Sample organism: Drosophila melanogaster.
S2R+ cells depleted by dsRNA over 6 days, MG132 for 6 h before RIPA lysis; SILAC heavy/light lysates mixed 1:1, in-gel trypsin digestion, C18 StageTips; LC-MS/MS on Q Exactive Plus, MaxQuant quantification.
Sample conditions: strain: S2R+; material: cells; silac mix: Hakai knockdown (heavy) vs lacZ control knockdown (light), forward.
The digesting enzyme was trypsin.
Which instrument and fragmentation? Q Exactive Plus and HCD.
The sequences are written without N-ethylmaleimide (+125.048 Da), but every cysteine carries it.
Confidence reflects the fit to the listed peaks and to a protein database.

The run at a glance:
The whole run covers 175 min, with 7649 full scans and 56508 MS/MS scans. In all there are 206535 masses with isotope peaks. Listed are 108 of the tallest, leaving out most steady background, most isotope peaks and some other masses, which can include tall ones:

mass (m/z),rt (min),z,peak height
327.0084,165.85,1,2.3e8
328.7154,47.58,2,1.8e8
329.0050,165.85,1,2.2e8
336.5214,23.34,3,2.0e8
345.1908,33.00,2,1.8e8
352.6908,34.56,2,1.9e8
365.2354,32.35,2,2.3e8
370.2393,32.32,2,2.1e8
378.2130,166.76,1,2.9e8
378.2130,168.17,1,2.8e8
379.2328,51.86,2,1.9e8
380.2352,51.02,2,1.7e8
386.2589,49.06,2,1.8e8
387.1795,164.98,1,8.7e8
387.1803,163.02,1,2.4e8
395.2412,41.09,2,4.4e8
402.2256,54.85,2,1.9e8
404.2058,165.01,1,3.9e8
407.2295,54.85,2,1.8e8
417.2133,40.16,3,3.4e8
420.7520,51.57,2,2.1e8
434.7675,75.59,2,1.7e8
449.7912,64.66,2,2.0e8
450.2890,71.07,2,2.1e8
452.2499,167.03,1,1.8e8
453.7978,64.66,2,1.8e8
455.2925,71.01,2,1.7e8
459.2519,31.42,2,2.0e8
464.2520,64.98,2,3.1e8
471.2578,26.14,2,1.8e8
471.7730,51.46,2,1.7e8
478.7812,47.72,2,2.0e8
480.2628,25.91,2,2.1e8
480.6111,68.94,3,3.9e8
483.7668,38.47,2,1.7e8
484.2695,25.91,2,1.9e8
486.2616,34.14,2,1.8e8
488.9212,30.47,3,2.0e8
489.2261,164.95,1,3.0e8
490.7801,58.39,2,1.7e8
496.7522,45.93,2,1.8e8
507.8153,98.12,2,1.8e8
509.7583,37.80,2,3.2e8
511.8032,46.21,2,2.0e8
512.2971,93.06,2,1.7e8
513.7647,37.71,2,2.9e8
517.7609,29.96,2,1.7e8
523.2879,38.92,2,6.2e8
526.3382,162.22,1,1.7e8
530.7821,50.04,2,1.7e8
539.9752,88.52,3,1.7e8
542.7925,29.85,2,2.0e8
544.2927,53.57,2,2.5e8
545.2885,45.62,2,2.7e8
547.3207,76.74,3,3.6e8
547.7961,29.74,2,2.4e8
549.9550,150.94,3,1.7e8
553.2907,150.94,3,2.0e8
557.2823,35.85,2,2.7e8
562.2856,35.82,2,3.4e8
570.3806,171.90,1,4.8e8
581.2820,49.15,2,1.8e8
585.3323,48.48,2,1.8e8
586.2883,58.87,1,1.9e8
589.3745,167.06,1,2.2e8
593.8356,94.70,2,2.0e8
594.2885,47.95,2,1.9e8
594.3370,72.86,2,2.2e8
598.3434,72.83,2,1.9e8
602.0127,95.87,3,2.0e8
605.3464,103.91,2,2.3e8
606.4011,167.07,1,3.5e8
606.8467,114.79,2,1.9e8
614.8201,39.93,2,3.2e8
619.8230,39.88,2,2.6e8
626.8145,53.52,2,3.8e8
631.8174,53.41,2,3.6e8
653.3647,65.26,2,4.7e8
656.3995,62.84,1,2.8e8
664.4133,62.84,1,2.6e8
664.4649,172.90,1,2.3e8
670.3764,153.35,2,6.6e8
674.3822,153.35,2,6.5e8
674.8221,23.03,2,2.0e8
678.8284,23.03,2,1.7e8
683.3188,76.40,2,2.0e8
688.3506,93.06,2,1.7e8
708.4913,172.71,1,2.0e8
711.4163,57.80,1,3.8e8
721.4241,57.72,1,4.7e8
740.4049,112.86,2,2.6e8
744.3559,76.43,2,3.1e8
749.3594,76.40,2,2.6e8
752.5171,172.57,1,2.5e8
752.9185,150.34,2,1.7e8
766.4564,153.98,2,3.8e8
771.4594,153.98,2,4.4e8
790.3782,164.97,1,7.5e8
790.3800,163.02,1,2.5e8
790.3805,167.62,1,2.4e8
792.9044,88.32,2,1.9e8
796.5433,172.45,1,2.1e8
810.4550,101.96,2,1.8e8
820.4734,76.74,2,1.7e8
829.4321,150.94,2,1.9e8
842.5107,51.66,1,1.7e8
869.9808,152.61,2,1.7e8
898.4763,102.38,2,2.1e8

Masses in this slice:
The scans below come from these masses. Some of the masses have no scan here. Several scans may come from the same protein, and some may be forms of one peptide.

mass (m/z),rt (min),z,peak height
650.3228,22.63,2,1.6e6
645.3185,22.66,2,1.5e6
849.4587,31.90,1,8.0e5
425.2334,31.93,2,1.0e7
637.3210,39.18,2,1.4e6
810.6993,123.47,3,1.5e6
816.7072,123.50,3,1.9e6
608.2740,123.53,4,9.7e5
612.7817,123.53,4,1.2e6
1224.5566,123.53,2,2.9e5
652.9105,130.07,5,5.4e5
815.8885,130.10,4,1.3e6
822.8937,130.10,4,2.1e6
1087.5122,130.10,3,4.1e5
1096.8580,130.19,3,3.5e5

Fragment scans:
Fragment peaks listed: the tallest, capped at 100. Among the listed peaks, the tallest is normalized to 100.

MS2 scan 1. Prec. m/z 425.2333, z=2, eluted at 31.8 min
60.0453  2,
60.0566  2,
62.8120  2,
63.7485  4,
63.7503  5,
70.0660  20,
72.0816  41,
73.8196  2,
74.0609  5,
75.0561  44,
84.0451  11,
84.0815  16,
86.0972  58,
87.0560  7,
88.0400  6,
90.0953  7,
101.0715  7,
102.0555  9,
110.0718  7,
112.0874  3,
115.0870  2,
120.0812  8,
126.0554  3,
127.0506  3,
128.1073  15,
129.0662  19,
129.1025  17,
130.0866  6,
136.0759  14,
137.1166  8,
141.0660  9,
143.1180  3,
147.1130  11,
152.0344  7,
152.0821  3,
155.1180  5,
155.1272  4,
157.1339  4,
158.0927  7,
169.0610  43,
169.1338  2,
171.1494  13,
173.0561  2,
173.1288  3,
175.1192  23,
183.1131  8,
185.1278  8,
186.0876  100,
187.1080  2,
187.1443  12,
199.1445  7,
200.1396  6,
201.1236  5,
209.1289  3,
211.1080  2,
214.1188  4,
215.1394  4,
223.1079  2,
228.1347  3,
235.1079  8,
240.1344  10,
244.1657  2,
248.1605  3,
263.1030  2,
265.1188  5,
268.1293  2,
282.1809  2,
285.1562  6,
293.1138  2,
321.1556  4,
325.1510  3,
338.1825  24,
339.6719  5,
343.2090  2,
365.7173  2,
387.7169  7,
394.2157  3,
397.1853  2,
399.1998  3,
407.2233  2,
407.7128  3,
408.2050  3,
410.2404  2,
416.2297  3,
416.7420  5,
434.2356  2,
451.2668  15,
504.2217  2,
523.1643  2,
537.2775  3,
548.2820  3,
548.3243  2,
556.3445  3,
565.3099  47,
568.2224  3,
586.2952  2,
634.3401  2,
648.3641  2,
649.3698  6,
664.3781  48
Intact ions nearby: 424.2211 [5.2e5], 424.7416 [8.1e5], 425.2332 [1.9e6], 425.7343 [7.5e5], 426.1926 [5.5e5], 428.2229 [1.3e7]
Peptide: GQVNIYR
Confidence: 98%
Runners-up: none
Source protein: 60S ribosomal export protein NMD3 (Nmd3, O46050)
Peak labels: [(72.0816, "immonium V"), (84.0451, "immonium Q-NH3"), (86.0972, "immonium L/I"), (87.0560, "immonium N"), (101.0715, "immonium Q"), (112.0874, "immonium R-NH3"), (136.0759, "immonium Y"), (158.0927, "a2"), (169.0610, "b2-NH3"), (175.1192, "y1"), (186.0876, "b2"), (200.1396, "internal-QV-CO"), (214.1188, "internal-VN"), (228.1347, "internal-QV"), (268.1293, "b3-NH3"), (285.1562, "b3"), (321.1556, "y2-NH3"), (338.1825, "y2"), (399.1998, "b4"), (416.2297, "parent-H2O++"), (434.2356, "y3-NH3"), (451.2668, "y3"), (548.2820, "y4-NH3"), (565.3099, "y4"), (664.3781, "y5")]

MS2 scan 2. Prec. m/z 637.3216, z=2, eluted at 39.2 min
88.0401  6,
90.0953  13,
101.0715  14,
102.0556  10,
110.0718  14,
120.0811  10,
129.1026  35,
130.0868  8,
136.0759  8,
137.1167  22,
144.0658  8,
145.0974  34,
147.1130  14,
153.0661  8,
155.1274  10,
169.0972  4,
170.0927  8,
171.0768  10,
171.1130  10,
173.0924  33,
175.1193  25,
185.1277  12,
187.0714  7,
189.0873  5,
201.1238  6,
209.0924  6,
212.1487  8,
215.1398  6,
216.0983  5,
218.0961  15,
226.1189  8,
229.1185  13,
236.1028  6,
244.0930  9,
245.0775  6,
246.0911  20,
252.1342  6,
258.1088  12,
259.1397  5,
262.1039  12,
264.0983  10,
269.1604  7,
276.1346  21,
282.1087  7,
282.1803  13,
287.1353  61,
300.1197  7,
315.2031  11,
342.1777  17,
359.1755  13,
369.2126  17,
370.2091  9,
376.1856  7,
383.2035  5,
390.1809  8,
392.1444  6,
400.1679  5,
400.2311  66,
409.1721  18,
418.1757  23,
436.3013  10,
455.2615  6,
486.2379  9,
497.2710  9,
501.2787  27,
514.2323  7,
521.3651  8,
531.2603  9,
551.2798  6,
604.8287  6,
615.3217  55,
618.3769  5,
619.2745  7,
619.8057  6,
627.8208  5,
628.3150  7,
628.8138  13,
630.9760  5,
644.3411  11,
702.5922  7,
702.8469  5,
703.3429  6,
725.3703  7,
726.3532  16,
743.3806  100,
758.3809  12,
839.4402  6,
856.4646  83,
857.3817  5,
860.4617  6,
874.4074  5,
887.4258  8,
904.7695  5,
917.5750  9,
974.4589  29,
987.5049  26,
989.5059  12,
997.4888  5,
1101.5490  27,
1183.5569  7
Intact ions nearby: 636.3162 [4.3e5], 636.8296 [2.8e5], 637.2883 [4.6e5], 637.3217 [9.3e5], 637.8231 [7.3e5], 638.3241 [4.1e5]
Peptide: TANMLQNTPQR
Confidence: 99%
Runners-up: none
Source protein: Related to the N terminus of tre oncogene, isoform F (RN-tre, A0A0B4KEQ5)
Peak labels: [(101.0715, "immonium Q"), (145.0974, "a2"), (173.0924, "b2"), (175.1193, "y1"), (216.0983, "internal-NT"), (218.0961, "internal-NM-CO"), (226.1189, "internal-PQ"), (246.0911, "internal-NM"), (259.1397, "a3"), (287.1353, "b3"), (359.1755, "internal-NML"), (383.2035, "y3-NH3"), (390.1809, "a4"), (400.1679, "b4-H2O"), (400.2311, "y3"), (418.1757, "b4"), (501.2787, "y4"), (514.2323, "b5-NH3"), (531.2603, "b5"), (551.2798, "y9++"), (615.3217, "y5"), (628.3150, "parent-H2O++"), (725.3703, "y6-H2O"), (726.3532, "y6-NH3"), (743.3806, "y6"), (839.4402, "y7-NH3"), (856.4646, "y7"), (857.3817, "b8-NH3"), (874.4074, "b8"), (987.5049, "y8"), (1101.5490, "y9")]

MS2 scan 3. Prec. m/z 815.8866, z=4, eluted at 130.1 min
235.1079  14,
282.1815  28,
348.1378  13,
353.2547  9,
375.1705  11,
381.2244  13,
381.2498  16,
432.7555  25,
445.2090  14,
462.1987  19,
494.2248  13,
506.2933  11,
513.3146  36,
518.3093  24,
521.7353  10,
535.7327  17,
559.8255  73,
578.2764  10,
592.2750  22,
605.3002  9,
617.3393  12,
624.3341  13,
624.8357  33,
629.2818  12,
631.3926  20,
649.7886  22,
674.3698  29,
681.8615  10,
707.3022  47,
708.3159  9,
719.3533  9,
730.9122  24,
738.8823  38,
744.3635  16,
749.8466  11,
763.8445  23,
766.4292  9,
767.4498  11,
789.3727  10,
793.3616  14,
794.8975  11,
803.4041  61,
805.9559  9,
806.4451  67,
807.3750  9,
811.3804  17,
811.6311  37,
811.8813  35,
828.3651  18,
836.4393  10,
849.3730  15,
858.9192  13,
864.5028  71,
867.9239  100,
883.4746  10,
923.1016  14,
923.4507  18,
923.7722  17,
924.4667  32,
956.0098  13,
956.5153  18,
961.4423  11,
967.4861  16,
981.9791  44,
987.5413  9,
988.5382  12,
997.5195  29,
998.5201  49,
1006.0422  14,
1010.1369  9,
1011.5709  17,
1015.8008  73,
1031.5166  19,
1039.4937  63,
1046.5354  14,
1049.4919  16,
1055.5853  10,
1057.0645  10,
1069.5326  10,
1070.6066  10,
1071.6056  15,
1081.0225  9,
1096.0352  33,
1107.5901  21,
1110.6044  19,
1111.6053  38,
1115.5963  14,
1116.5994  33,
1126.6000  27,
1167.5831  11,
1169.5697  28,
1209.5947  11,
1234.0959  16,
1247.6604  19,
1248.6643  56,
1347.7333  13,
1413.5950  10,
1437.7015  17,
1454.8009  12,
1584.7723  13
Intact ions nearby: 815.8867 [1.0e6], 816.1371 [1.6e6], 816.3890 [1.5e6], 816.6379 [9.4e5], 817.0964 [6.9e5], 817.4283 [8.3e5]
Peptide: SKYDYHEFLDDLEENEDIRGQVNIYR
Confidence: 99%
Runners-up: none
Source protein: 60S ribosomal export protein NMD3 (Nmd3, O46050)
Peak labels: [(462.1987, "b7++"), (494.2248, "b4"), (535.7327, "b8++"), (559.8255, "y9++"), (592.2750, "b9++"), (617.3393, "y10++"), (649.7886, "b10++"), (681.8615, "y11++"), (707.3022, "b11++"), (738.8823, "y12++"), (763.8445, "b12++"), (794.8975, "y13-NH3++"), (803.4041, "y13++"), (811.3804, "parent-H2O++++"), (811.6311, "parent-NH3++++"), (811.8813, "parent-NH3++++ M+1"), (828.3651, "b13++"), (858.9192, "y14-H2O++"), (867.9239, "y14++"), (923.1016, "y22+++"), (924.4667, "y15++"), (961.4423, "y23+++"), (981.9791, "y16++"), (988.5382, "y8-NH3"), (1015.8008, "y24+++"), (1039.4937, "y17++"), (1096.0352, "y18++"), (1169.5697, "y19++"), (1234.0959, "y20++"), (1413.5950, "b11")]

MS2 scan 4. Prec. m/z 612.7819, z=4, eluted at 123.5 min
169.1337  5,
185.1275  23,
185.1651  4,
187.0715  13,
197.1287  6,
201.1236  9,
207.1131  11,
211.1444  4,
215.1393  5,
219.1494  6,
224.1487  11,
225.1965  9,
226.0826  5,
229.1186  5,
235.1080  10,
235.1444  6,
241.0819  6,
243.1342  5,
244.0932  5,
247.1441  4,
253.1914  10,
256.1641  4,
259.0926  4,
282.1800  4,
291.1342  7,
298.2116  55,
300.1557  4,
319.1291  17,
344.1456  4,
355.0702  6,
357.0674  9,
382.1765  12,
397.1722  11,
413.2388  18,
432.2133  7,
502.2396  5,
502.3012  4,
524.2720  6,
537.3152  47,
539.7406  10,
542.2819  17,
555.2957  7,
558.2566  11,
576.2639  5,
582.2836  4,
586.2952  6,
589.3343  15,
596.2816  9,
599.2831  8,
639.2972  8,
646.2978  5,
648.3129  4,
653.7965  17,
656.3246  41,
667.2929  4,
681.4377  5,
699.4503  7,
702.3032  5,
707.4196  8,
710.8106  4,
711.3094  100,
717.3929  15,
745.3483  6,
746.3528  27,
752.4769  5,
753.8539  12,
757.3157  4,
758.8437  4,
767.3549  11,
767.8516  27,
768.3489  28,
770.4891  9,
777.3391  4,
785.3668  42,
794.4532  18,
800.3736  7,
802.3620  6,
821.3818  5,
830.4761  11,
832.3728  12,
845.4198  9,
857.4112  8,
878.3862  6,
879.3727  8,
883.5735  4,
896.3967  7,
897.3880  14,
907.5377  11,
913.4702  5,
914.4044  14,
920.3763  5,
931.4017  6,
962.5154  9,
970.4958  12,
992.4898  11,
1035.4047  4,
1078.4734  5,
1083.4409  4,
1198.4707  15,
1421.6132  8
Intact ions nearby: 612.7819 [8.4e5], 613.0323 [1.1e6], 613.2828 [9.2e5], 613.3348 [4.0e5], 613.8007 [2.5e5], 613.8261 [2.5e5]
Peptide: SK(+8)YDYHEFLDDLEENEDIR(+10)
Confidence: 99%
Runners-up: none
Source protein: 60S ribosomal export protein NMD3 (Nmd3, O46050)
Peak labels: [(185.1275, "y1"), (201.1236, "internal-LD-CO"), (215.1393, "internal-LE-CO"), (224.1487, "b2"), (226.0826, "internal-EN-H2O"), (229.1186, "internal-LD"), (241.0819, "internal-EE-H2O"), (243.1342, "internal-LE"), (244.0932, "internal-EN"), (259.0926, "internal-EE"), (298.2116, "y2"), (344.1456, "internal-LDD"), (413.2388, "y3"), (502.2396, "b4"), (524.2720, "y4-H2O"), (539.7406, "b8++"), (542.2819, "y4"), (596.2816, "b9++"), (639.2972, "y5-NH3"), (653.7965, "b10++"), (656.3246, "y5"), (702.3032, "b11-H2O++"), (711.3094, "b11++"), (758.8437, "b12-H2O++"), (767.3549, "y6-H2O"), (767.8516, "b12++"), (768.3489, "b12++ M+1"), (785.3668, "y6"), (802.3620, "b6"), (832.3728, "b13++"), (896.3967, "y7-H2O"), (897.3880, "y7-NH3"), (914.4044, "y7"), (931.4017, "b7"), (1078.4734, "b8"), (1421.6132, "b11")]

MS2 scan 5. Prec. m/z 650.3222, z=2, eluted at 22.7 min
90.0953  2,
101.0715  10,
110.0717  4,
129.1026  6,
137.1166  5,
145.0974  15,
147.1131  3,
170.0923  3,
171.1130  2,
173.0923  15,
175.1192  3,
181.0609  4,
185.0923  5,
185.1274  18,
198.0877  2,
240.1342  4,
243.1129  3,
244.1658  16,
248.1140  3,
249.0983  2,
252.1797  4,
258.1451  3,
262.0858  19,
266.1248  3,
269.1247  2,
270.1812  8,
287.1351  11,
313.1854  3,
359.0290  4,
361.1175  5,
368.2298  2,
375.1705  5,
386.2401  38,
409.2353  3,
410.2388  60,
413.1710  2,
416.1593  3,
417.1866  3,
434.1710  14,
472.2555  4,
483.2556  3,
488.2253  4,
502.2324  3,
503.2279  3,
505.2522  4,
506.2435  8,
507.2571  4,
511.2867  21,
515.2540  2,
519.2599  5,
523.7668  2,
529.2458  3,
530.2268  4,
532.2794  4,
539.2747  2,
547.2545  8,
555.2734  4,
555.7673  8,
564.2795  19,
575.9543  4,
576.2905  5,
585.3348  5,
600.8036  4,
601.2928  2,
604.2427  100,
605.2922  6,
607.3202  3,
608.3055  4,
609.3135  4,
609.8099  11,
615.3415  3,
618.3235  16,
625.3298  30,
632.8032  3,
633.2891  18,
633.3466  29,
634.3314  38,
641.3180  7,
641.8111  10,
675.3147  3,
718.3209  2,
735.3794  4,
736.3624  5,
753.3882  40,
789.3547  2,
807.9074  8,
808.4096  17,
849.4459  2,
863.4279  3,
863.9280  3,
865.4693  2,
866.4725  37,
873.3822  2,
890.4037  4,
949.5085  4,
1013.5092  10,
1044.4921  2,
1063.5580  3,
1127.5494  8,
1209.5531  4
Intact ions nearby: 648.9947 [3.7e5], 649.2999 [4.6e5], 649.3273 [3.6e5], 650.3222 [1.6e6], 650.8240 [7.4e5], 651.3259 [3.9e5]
Against scan 2, the neutral mass is about 26.00 Da heavier. The peaks in common include scan 2's b2 and b3. Moved by the same mass, divided by the ion's charge: that scan's y8 to 1013.5092, y9 to 1127.5494, y9++ to 564.2795.
Peptide: TANM(ox)LQNTPQR(+10)
Confidence: 99%
Runners-up: none
Source protein: Related to the N terminus of tre oncogene, isoform F (RN-tre, A0A0B4KEQ5)
Peak labels: [(101.0715, "immonium Q"), (145.0974, "a2"), (173.0923, "b2"), (185.1274, "y1"), (262.0858, "internal-NM(ox)"), (269.1247, "b3-H2O"), (287.1351, "b3"), (313.1854, "y2"), (375.1705, "internal-NM(ox)L"), (410.2388, "y3"), (416.1593, "b4-H2O"), (434.1710, "b4"), (483.2556, "b5-CH4SO"), (503.2279, "internal-NM(ox)LQ"), (507.2571, "y8++"), (511.2867, "y4"), (519.2599, "a5"), (529.2458, "b5-H2O"), (530.2268, "b5-NH3"), (532.2794, "y9-CH4SO++"), (547.2545, "b5"), (555.2734, "y9-H2O++"), (555.7673, "y9-NH3++"), (564.2795, "y9++"), (607.3202, "y5-H2O"), (608.3055, "y5-NH3"), (618.3235, "parent-CH4SO++"), (625.3298, "y5"), (641.3180, "parent-H2O++"), (641.8111, "parent-NH3++"), (675.3147, "b6"), (735.3794, "y6-H2O"), (736.3624, "y6-NH3"), (753.3882, "y6"), (789.3547, "b7"), (849.4459, "y7-NH3"), (866.4725, "y7"), (873.3822, "b8-NH3"), (890.4037, "b8"), (949.5085, "y8-CH4SO"), (1013.5092, "y8"), (1063.5580, "y9-CH4SO"), (1127.5494, "y9")]

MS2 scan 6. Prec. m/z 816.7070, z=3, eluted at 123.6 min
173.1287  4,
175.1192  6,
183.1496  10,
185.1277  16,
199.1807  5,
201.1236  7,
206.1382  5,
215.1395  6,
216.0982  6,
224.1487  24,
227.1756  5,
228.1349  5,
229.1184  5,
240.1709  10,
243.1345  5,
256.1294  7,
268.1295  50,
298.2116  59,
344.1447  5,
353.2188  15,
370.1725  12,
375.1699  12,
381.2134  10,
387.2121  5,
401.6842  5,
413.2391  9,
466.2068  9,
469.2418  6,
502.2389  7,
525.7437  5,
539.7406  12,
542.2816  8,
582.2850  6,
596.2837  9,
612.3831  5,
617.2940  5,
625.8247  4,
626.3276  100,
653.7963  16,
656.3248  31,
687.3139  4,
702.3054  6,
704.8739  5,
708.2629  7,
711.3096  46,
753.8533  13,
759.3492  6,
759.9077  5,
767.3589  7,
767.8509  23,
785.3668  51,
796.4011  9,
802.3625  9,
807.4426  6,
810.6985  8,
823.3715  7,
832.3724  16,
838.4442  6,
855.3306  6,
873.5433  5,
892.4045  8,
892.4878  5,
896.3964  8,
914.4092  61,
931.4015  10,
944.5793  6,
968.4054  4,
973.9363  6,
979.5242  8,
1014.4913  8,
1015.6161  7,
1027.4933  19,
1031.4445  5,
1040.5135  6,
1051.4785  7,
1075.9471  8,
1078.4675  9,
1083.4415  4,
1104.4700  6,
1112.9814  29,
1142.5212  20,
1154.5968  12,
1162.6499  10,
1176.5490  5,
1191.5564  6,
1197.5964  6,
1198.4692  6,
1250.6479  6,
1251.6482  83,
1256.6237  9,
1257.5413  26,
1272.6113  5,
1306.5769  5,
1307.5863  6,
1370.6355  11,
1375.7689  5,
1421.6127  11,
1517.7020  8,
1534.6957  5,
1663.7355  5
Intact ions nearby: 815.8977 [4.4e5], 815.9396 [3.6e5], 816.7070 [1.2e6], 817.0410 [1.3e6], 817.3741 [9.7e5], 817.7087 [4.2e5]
The same neutral mass as scan 4, in a different charge state and at about the same time. Recurring here: scan 4's b13++, y1, y2, y3, y4, y5, y6 and y7.
Peptide: SK(+8)YDYHEFLDDLEENEDIR(+10)
Confidence: 99%
Runners-up: none
Source protein: 60S ribosomal export protein NMD3 (Nmd3, O46050)
Peak labels: [(185.1277, "y1"), (201.1236, "internal-LD-CO"), (206.1382, "b2-H2O"), (215.1395, "internal-LE-CO"), (224.1487, "b2"), (229.1184, "internal-LD"), (243.1345, "internal-LE"), (298.2116, "y2"), (344.1447, "internal-LDD"), (387.2121, "b3"), (401.6842, "b6++"), (413.2391, "y3"), (466.2068, "b7++"), (502.2389, "b4"), (539.7406, "b8++"), (542.2816, "y4"), (596.2837, "b9++"), (653.7963, "b10++"), (656.3248, "y5"), (702.3054, "b11-H2O++"), (711.3096, "b11++"), (759.3492, "y12++"), (767.3589, "y6-H2O"), (767.8509, "b12++"), (785.3668, "y6"), (802.3625, "b6"), (810.6985, "parent-H2O+++"), (823.3715, "b13-H2O++"), (832.3724, "b13++"), (892.4045, "y14++"), (896.3964, "y7-H2O"), (914.4092, "y7"), (931.4015, "b7"), (973.9363, "y15++"), (1027.4933, "y8"), (1031.4445, "y16++"), (1075.9471, "b17++"), (1078.4675, "b8"), (1104.4700, "y17-NH3++"), (1112.9814, "y17++"), (1142.5212, "y9"), (1191.5564, "b9"), (1257.5413, "y10"), (1306.5769, "b10"), (1307.5863, "b10 M+1"), (1370.6355, "y11"), (1421.6127, "b11"), (1517.7020, "y12"), (1534.6957, "b12"), (1663.7355, "b13")]

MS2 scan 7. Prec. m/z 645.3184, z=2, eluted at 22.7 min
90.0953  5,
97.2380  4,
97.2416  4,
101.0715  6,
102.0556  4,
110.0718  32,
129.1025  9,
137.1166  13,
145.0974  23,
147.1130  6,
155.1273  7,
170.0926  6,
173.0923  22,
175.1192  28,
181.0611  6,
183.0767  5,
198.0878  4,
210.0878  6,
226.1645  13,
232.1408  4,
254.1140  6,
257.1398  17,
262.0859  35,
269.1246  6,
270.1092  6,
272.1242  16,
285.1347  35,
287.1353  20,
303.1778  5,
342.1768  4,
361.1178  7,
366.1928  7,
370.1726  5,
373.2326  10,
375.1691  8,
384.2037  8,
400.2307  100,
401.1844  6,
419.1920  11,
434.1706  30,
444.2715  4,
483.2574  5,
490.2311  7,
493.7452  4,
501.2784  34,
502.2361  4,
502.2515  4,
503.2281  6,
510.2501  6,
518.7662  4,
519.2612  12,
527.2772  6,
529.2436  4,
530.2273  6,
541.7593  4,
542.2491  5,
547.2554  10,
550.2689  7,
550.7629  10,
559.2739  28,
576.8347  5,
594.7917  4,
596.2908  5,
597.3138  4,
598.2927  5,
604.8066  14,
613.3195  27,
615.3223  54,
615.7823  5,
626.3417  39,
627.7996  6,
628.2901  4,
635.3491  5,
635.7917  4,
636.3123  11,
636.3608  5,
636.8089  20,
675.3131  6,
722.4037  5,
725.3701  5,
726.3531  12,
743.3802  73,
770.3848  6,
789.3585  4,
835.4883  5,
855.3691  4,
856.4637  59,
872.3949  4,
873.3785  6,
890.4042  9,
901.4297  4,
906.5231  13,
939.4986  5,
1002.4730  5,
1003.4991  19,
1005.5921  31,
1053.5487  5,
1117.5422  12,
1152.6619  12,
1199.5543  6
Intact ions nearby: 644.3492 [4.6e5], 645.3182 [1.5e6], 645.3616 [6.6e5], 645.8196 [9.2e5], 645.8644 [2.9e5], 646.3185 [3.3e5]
Against scan 5, the neutral mass is about 10.01 Da lighter. Shared peaks include that scan's b2, b3, b4, b5, b6, b7 and b8. Moved by the same mass: that scan's y1 to 175.1192, y2 to 303.1778, y3 to 400.2307, y4 to 501.2784, y5 to 615.3223.
Peptide: TANM(ox)LQNTPQR
Confidence: 99%
Runners-up: none
Source protein: Related to the N terminus of tre oncogene, isoform F (RN-tre, A0A0B4KEQ5)
Peak labels: [(101.0715, "immonium Q"), (145.0974, "a2"), (173.0923, "b2"), (175.1192, "y1"), (262.0859, "internal-NM(ox)"), (269.1246, "b3-H2O"), (270.1092, "b3-NH3"), (287.1353, "b3"), (303.1778, "y2"), (370.1726, "b4-CH4SO"), (375.1691, "internal-NM(ox)L"), (400.2307, "y3"), (434.1706, "b4"), (483.2574, "b5-CH4SO"), (493.7452, "y8-NH3++"), (501.2784, "y4"), (502.2515, "y8++"), (503.2281, "internal-NM(ox)LQ"), (519.2612, "a5"), (527.2772, "y9-CH4SO++"), (529.2436, "b5-H2O"), (530.2273, "b5-NH3"), (547.2554, "b5"), (550.2689, "y9-H2O++"), (550.7629, "y9-NH3++"), (559.2739, "y9++"), (594.7917, "y10++"), (597.3138, "y5-H2O"), (598.2927, "y5-NH3"), (613.3195, "parent-CH4SO++"), (615.3223, "y5"), (636.3123, "parent-H2O++"), (636.8089, "parent-NH3++"), (675.3131, "b6"), (725.3701, "y6-H2O"), (726.3531, "y6-NH3"), (743.3802, "y6"), (789.3585, "b7"), (856.4637, "y7"), (872.3949, "b8-H2O"), (873.3785, "b8-NH3"), (890.4042, "b8"), (939.4986, "y8-CH4SO"), (1003.4991, "y8"), (1053.5487, "y9-CH4SO"), (1117.5422, "y9")]

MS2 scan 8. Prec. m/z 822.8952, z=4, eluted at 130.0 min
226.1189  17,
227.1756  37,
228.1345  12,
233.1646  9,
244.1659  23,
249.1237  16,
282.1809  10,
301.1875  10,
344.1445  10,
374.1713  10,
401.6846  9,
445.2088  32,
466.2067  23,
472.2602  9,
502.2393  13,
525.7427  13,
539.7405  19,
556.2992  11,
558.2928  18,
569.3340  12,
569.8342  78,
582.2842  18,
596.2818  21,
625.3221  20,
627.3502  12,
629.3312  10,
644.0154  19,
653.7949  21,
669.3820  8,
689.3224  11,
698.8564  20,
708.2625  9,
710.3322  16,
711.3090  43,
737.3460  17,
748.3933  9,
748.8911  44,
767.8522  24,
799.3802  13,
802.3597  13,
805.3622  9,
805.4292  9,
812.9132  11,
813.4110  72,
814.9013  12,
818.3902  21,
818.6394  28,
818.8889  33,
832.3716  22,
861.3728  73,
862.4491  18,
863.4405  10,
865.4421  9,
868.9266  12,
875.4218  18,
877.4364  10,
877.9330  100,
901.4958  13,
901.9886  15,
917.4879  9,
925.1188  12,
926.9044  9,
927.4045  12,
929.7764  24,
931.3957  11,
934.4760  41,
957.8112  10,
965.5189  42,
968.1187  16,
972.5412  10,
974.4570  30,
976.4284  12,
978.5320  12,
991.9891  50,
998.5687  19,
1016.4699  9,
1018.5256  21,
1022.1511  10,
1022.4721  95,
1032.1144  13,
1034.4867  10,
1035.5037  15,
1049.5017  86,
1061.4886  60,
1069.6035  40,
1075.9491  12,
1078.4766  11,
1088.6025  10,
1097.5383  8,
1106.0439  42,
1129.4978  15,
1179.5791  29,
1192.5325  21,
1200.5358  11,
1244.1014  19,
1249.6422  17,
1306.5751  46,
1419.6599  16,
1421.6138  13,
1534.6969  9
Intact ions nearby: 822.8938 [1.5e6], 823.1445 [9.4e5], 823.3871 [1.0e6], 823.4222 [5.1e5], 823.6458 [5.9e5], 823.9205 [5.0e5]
Against scan 6, the neutral mass is about 840.45 Da heavier. Shared peaks include scan 6's b10, b10++, b11, b11++, b12, b12++, b13++ and b17++. Shifted by that mass, divided by the ion's charge: that scan's y12++ to 1179.5791 (y19++ here).
Peptide: SK(+8)YDYHEFLDDLEENEDIR(+10)GQVNIYR(+10)
Confidence: 99%
Runners-up: none
Source protein: 60S ribosomal export protein NMD3 (Nmd3, O46050)
Peak labels: [(228.1345, "internal-QV"), (344.1445, "internal-LDD"), (401.6846, "b6++"), (466.2067, "b7++"), (502.2393, "b4"), (539.7405, "b8++"), (558.2928, "y4-NH3"), (569.8342, "y9++"), (596.2818, "b9++"), (627.3502, "y10++"), (653.7949, "b10++"), (711.3090, "b11++"), (748.8911, "y12++"), (767.8522, "b12++"), (802.3597, "b6"), (813.4110, "y13++"), (818.3902, "parent-H2O++++"), (818.6394, "parent-NH3++++"), (818.8889, "parent-NH3++++ M+1"), (832.3716, "b13++"), (868.9266, "y14-H2O++"), (875.4218, "y21+++"), (877.9330, "y14++"), (929.7764, "y22+++"), (931.3957, "b7"), (934.4760, "y15++"), (968.1187, "y23+++"), (991.9891, "y16++"), (1022.4721, "y24+++"), (1049.5017, "y17++"), (1075.9491, "b17++"), (1078.4766, "b8"), (1097.5383, "y18-NH3++"), (1106.0439, "y18++"), (1179.5791, "y19++"), (1244.1014, "y20++"), (1306.5751, "b10"), (1421.6138, "b11"), (1534.6969, "b12")]

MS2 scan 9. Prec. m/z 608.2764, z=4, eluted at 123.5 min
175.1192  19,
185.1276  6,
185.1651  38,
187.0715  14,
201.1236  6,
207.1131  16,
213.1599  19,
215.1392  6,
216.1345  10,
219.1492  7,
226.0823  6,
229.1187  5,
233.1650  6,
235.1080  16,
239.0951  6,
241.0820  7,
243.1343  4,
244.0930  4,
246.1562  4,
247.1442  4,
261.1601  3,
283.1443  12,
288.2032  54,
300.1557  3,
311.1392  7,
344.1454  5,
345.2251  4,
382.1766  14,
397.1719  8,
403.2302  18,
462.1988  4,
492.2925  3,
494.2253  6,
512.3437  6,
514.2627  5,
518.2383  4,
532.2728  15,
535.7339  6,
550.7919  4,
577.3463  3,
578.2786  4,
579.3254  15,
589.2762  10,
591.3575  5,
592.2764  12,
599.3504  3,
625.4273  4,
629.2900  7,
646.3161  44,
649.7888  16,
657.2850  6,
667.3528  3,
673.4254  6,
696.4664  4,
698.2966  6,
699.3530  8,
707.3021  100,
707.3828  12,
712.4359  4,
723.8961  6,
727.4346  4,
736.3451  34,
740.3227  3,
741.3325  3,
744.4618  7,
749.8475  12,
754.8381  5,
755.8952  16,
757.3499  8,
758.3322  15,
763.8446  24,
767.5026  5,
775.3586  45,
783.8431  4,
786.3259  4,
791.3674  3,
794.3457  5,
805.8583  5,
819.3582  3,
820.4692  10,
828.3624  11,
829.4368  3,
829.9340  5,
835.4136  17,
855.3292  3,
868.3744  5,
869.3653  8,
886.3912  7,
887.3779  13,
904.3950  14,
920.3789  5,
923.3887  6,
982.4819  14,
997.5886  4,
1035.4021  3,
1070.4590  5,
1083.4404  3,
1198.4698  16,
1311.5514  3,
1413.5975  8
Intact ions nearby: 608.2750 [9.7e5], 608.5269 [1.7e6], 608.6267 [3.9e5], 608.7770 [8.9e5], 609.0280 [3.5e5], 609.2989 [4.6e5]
Against scan 3, the neutral mass is about 830.44 Da lighter. Recurring here: that scan's b7++, b8++, b9++, b10++, b11, b11++, b12++ and b13++.
Peptide: SKYDYHEFLDDLEENEDIR
Confidence: 99%
Runners-up: none
Source protein: 60S ribosomal export protein NMD3 (Nmd3, O46050)
Peak labels: [(175.1192, "y1"), (201.1236, "internal-LD-CO"), (215.1392, "internal-LE-CO"), (216.1345, "b2"), (226.0823, "internal-EN-H2O"), (229.1187, "internal-LD"), (233.1650, "internal-FL-CO"), (243.1343, "internal-LE"), (244.0930, "internal-EN"), (261.1601, "internal-FL"), (288.2032, "y2"), (344.1454, "internal-LDD"), (403.2302, "y3"), (462.1988, "b7++"), (494.2253, "b4"), (514.2627, "y4-H2O"), (532.2728, "y4"), (535.7339, "b8++"), (592.2764, "b9++"), (629.2900, "y5-NH3"), (646.3161, "y5"), (649.7888, "b10++"), (657.2850, "b5"), (698.2966, "b11-H2O++"), (707.3021, "b11++"), (754.8381, "b12-H2O++"), (757.3499, "y6-H2O"), (758.3322, "y6-NH3"), (763.8446, "b12++"), (775.3586, "y6"), (794.3457, "b6"), (819.3582, "b13-H2O++"), (828.3624, "b13++"), (886.3912, "y7-H2O"), (887.3779, "y7-NH3"), (904.3950, "y7"), (923.3887, "b7"), (1070.4590, "b8"), (1413.5975, "b11")]

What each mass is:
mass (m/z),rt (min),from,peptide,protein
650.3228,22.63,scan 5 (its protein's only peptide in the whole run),TANM(ox)LQNTPQR(+10),RN-tre (rests on one peptide)
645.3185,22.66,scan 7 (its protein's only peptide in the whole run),TANM(ox)LQNTPQR,RN-tre (rests on one peptide)
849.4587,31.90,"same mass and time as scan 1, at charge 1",GQVNIYR,Nmd3
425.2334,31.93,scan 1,GQVNIYR,Nmd3
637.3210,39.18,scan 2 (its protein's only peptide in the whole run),TANMLQNTPQR,RN-tre (rests on one peptide)
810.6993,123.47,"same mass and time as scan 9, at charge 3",SKYDYHEFLDDLEENEDIR,Nmd3
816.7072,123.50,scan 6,SK(+8)YDYHEFLDDLEENEDIR(+10),Nmd3
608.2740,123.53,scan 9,SKYDYHEFLDDLEENEDIR,Nmd3
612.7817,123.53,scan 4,SK(+8)YDYHEFLDDLEENEDIR(+10),Nmd3
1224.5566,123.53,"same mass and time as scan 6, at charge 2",SK(+8)YDYHEFLDDLEENEDIR(+10),Nmd3
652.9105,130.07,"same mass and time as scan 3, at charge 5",SKYDYHEFLDDLEENEDIRGQVNIYR,Nmd3
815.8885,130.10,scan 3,SKYDYHEFLDDLEENEDIRGQVNIYR,Nmd3
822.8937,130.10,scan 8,SK(+8)YDYHEFLDDLEENEDIR(+10)GQVNIYR(+10),Nmd3
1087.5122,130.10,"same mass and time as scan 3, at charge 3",SKYDYHEFLDDLEENEDIRGQVNIYR,Nmd3
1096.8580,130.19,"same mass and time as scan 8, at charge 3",SK(+8)YDYHEFLDDLEENEDIR(+10)GQVNIYR(+10),Nmd3

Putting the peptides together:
- Scans 1, 3, 4, 6, 8 and 9: 3 peptides of 60S ribosomal export protein NMD3 (Nmd3, O46050). These scans cover residues 445-470 of its 521 residues.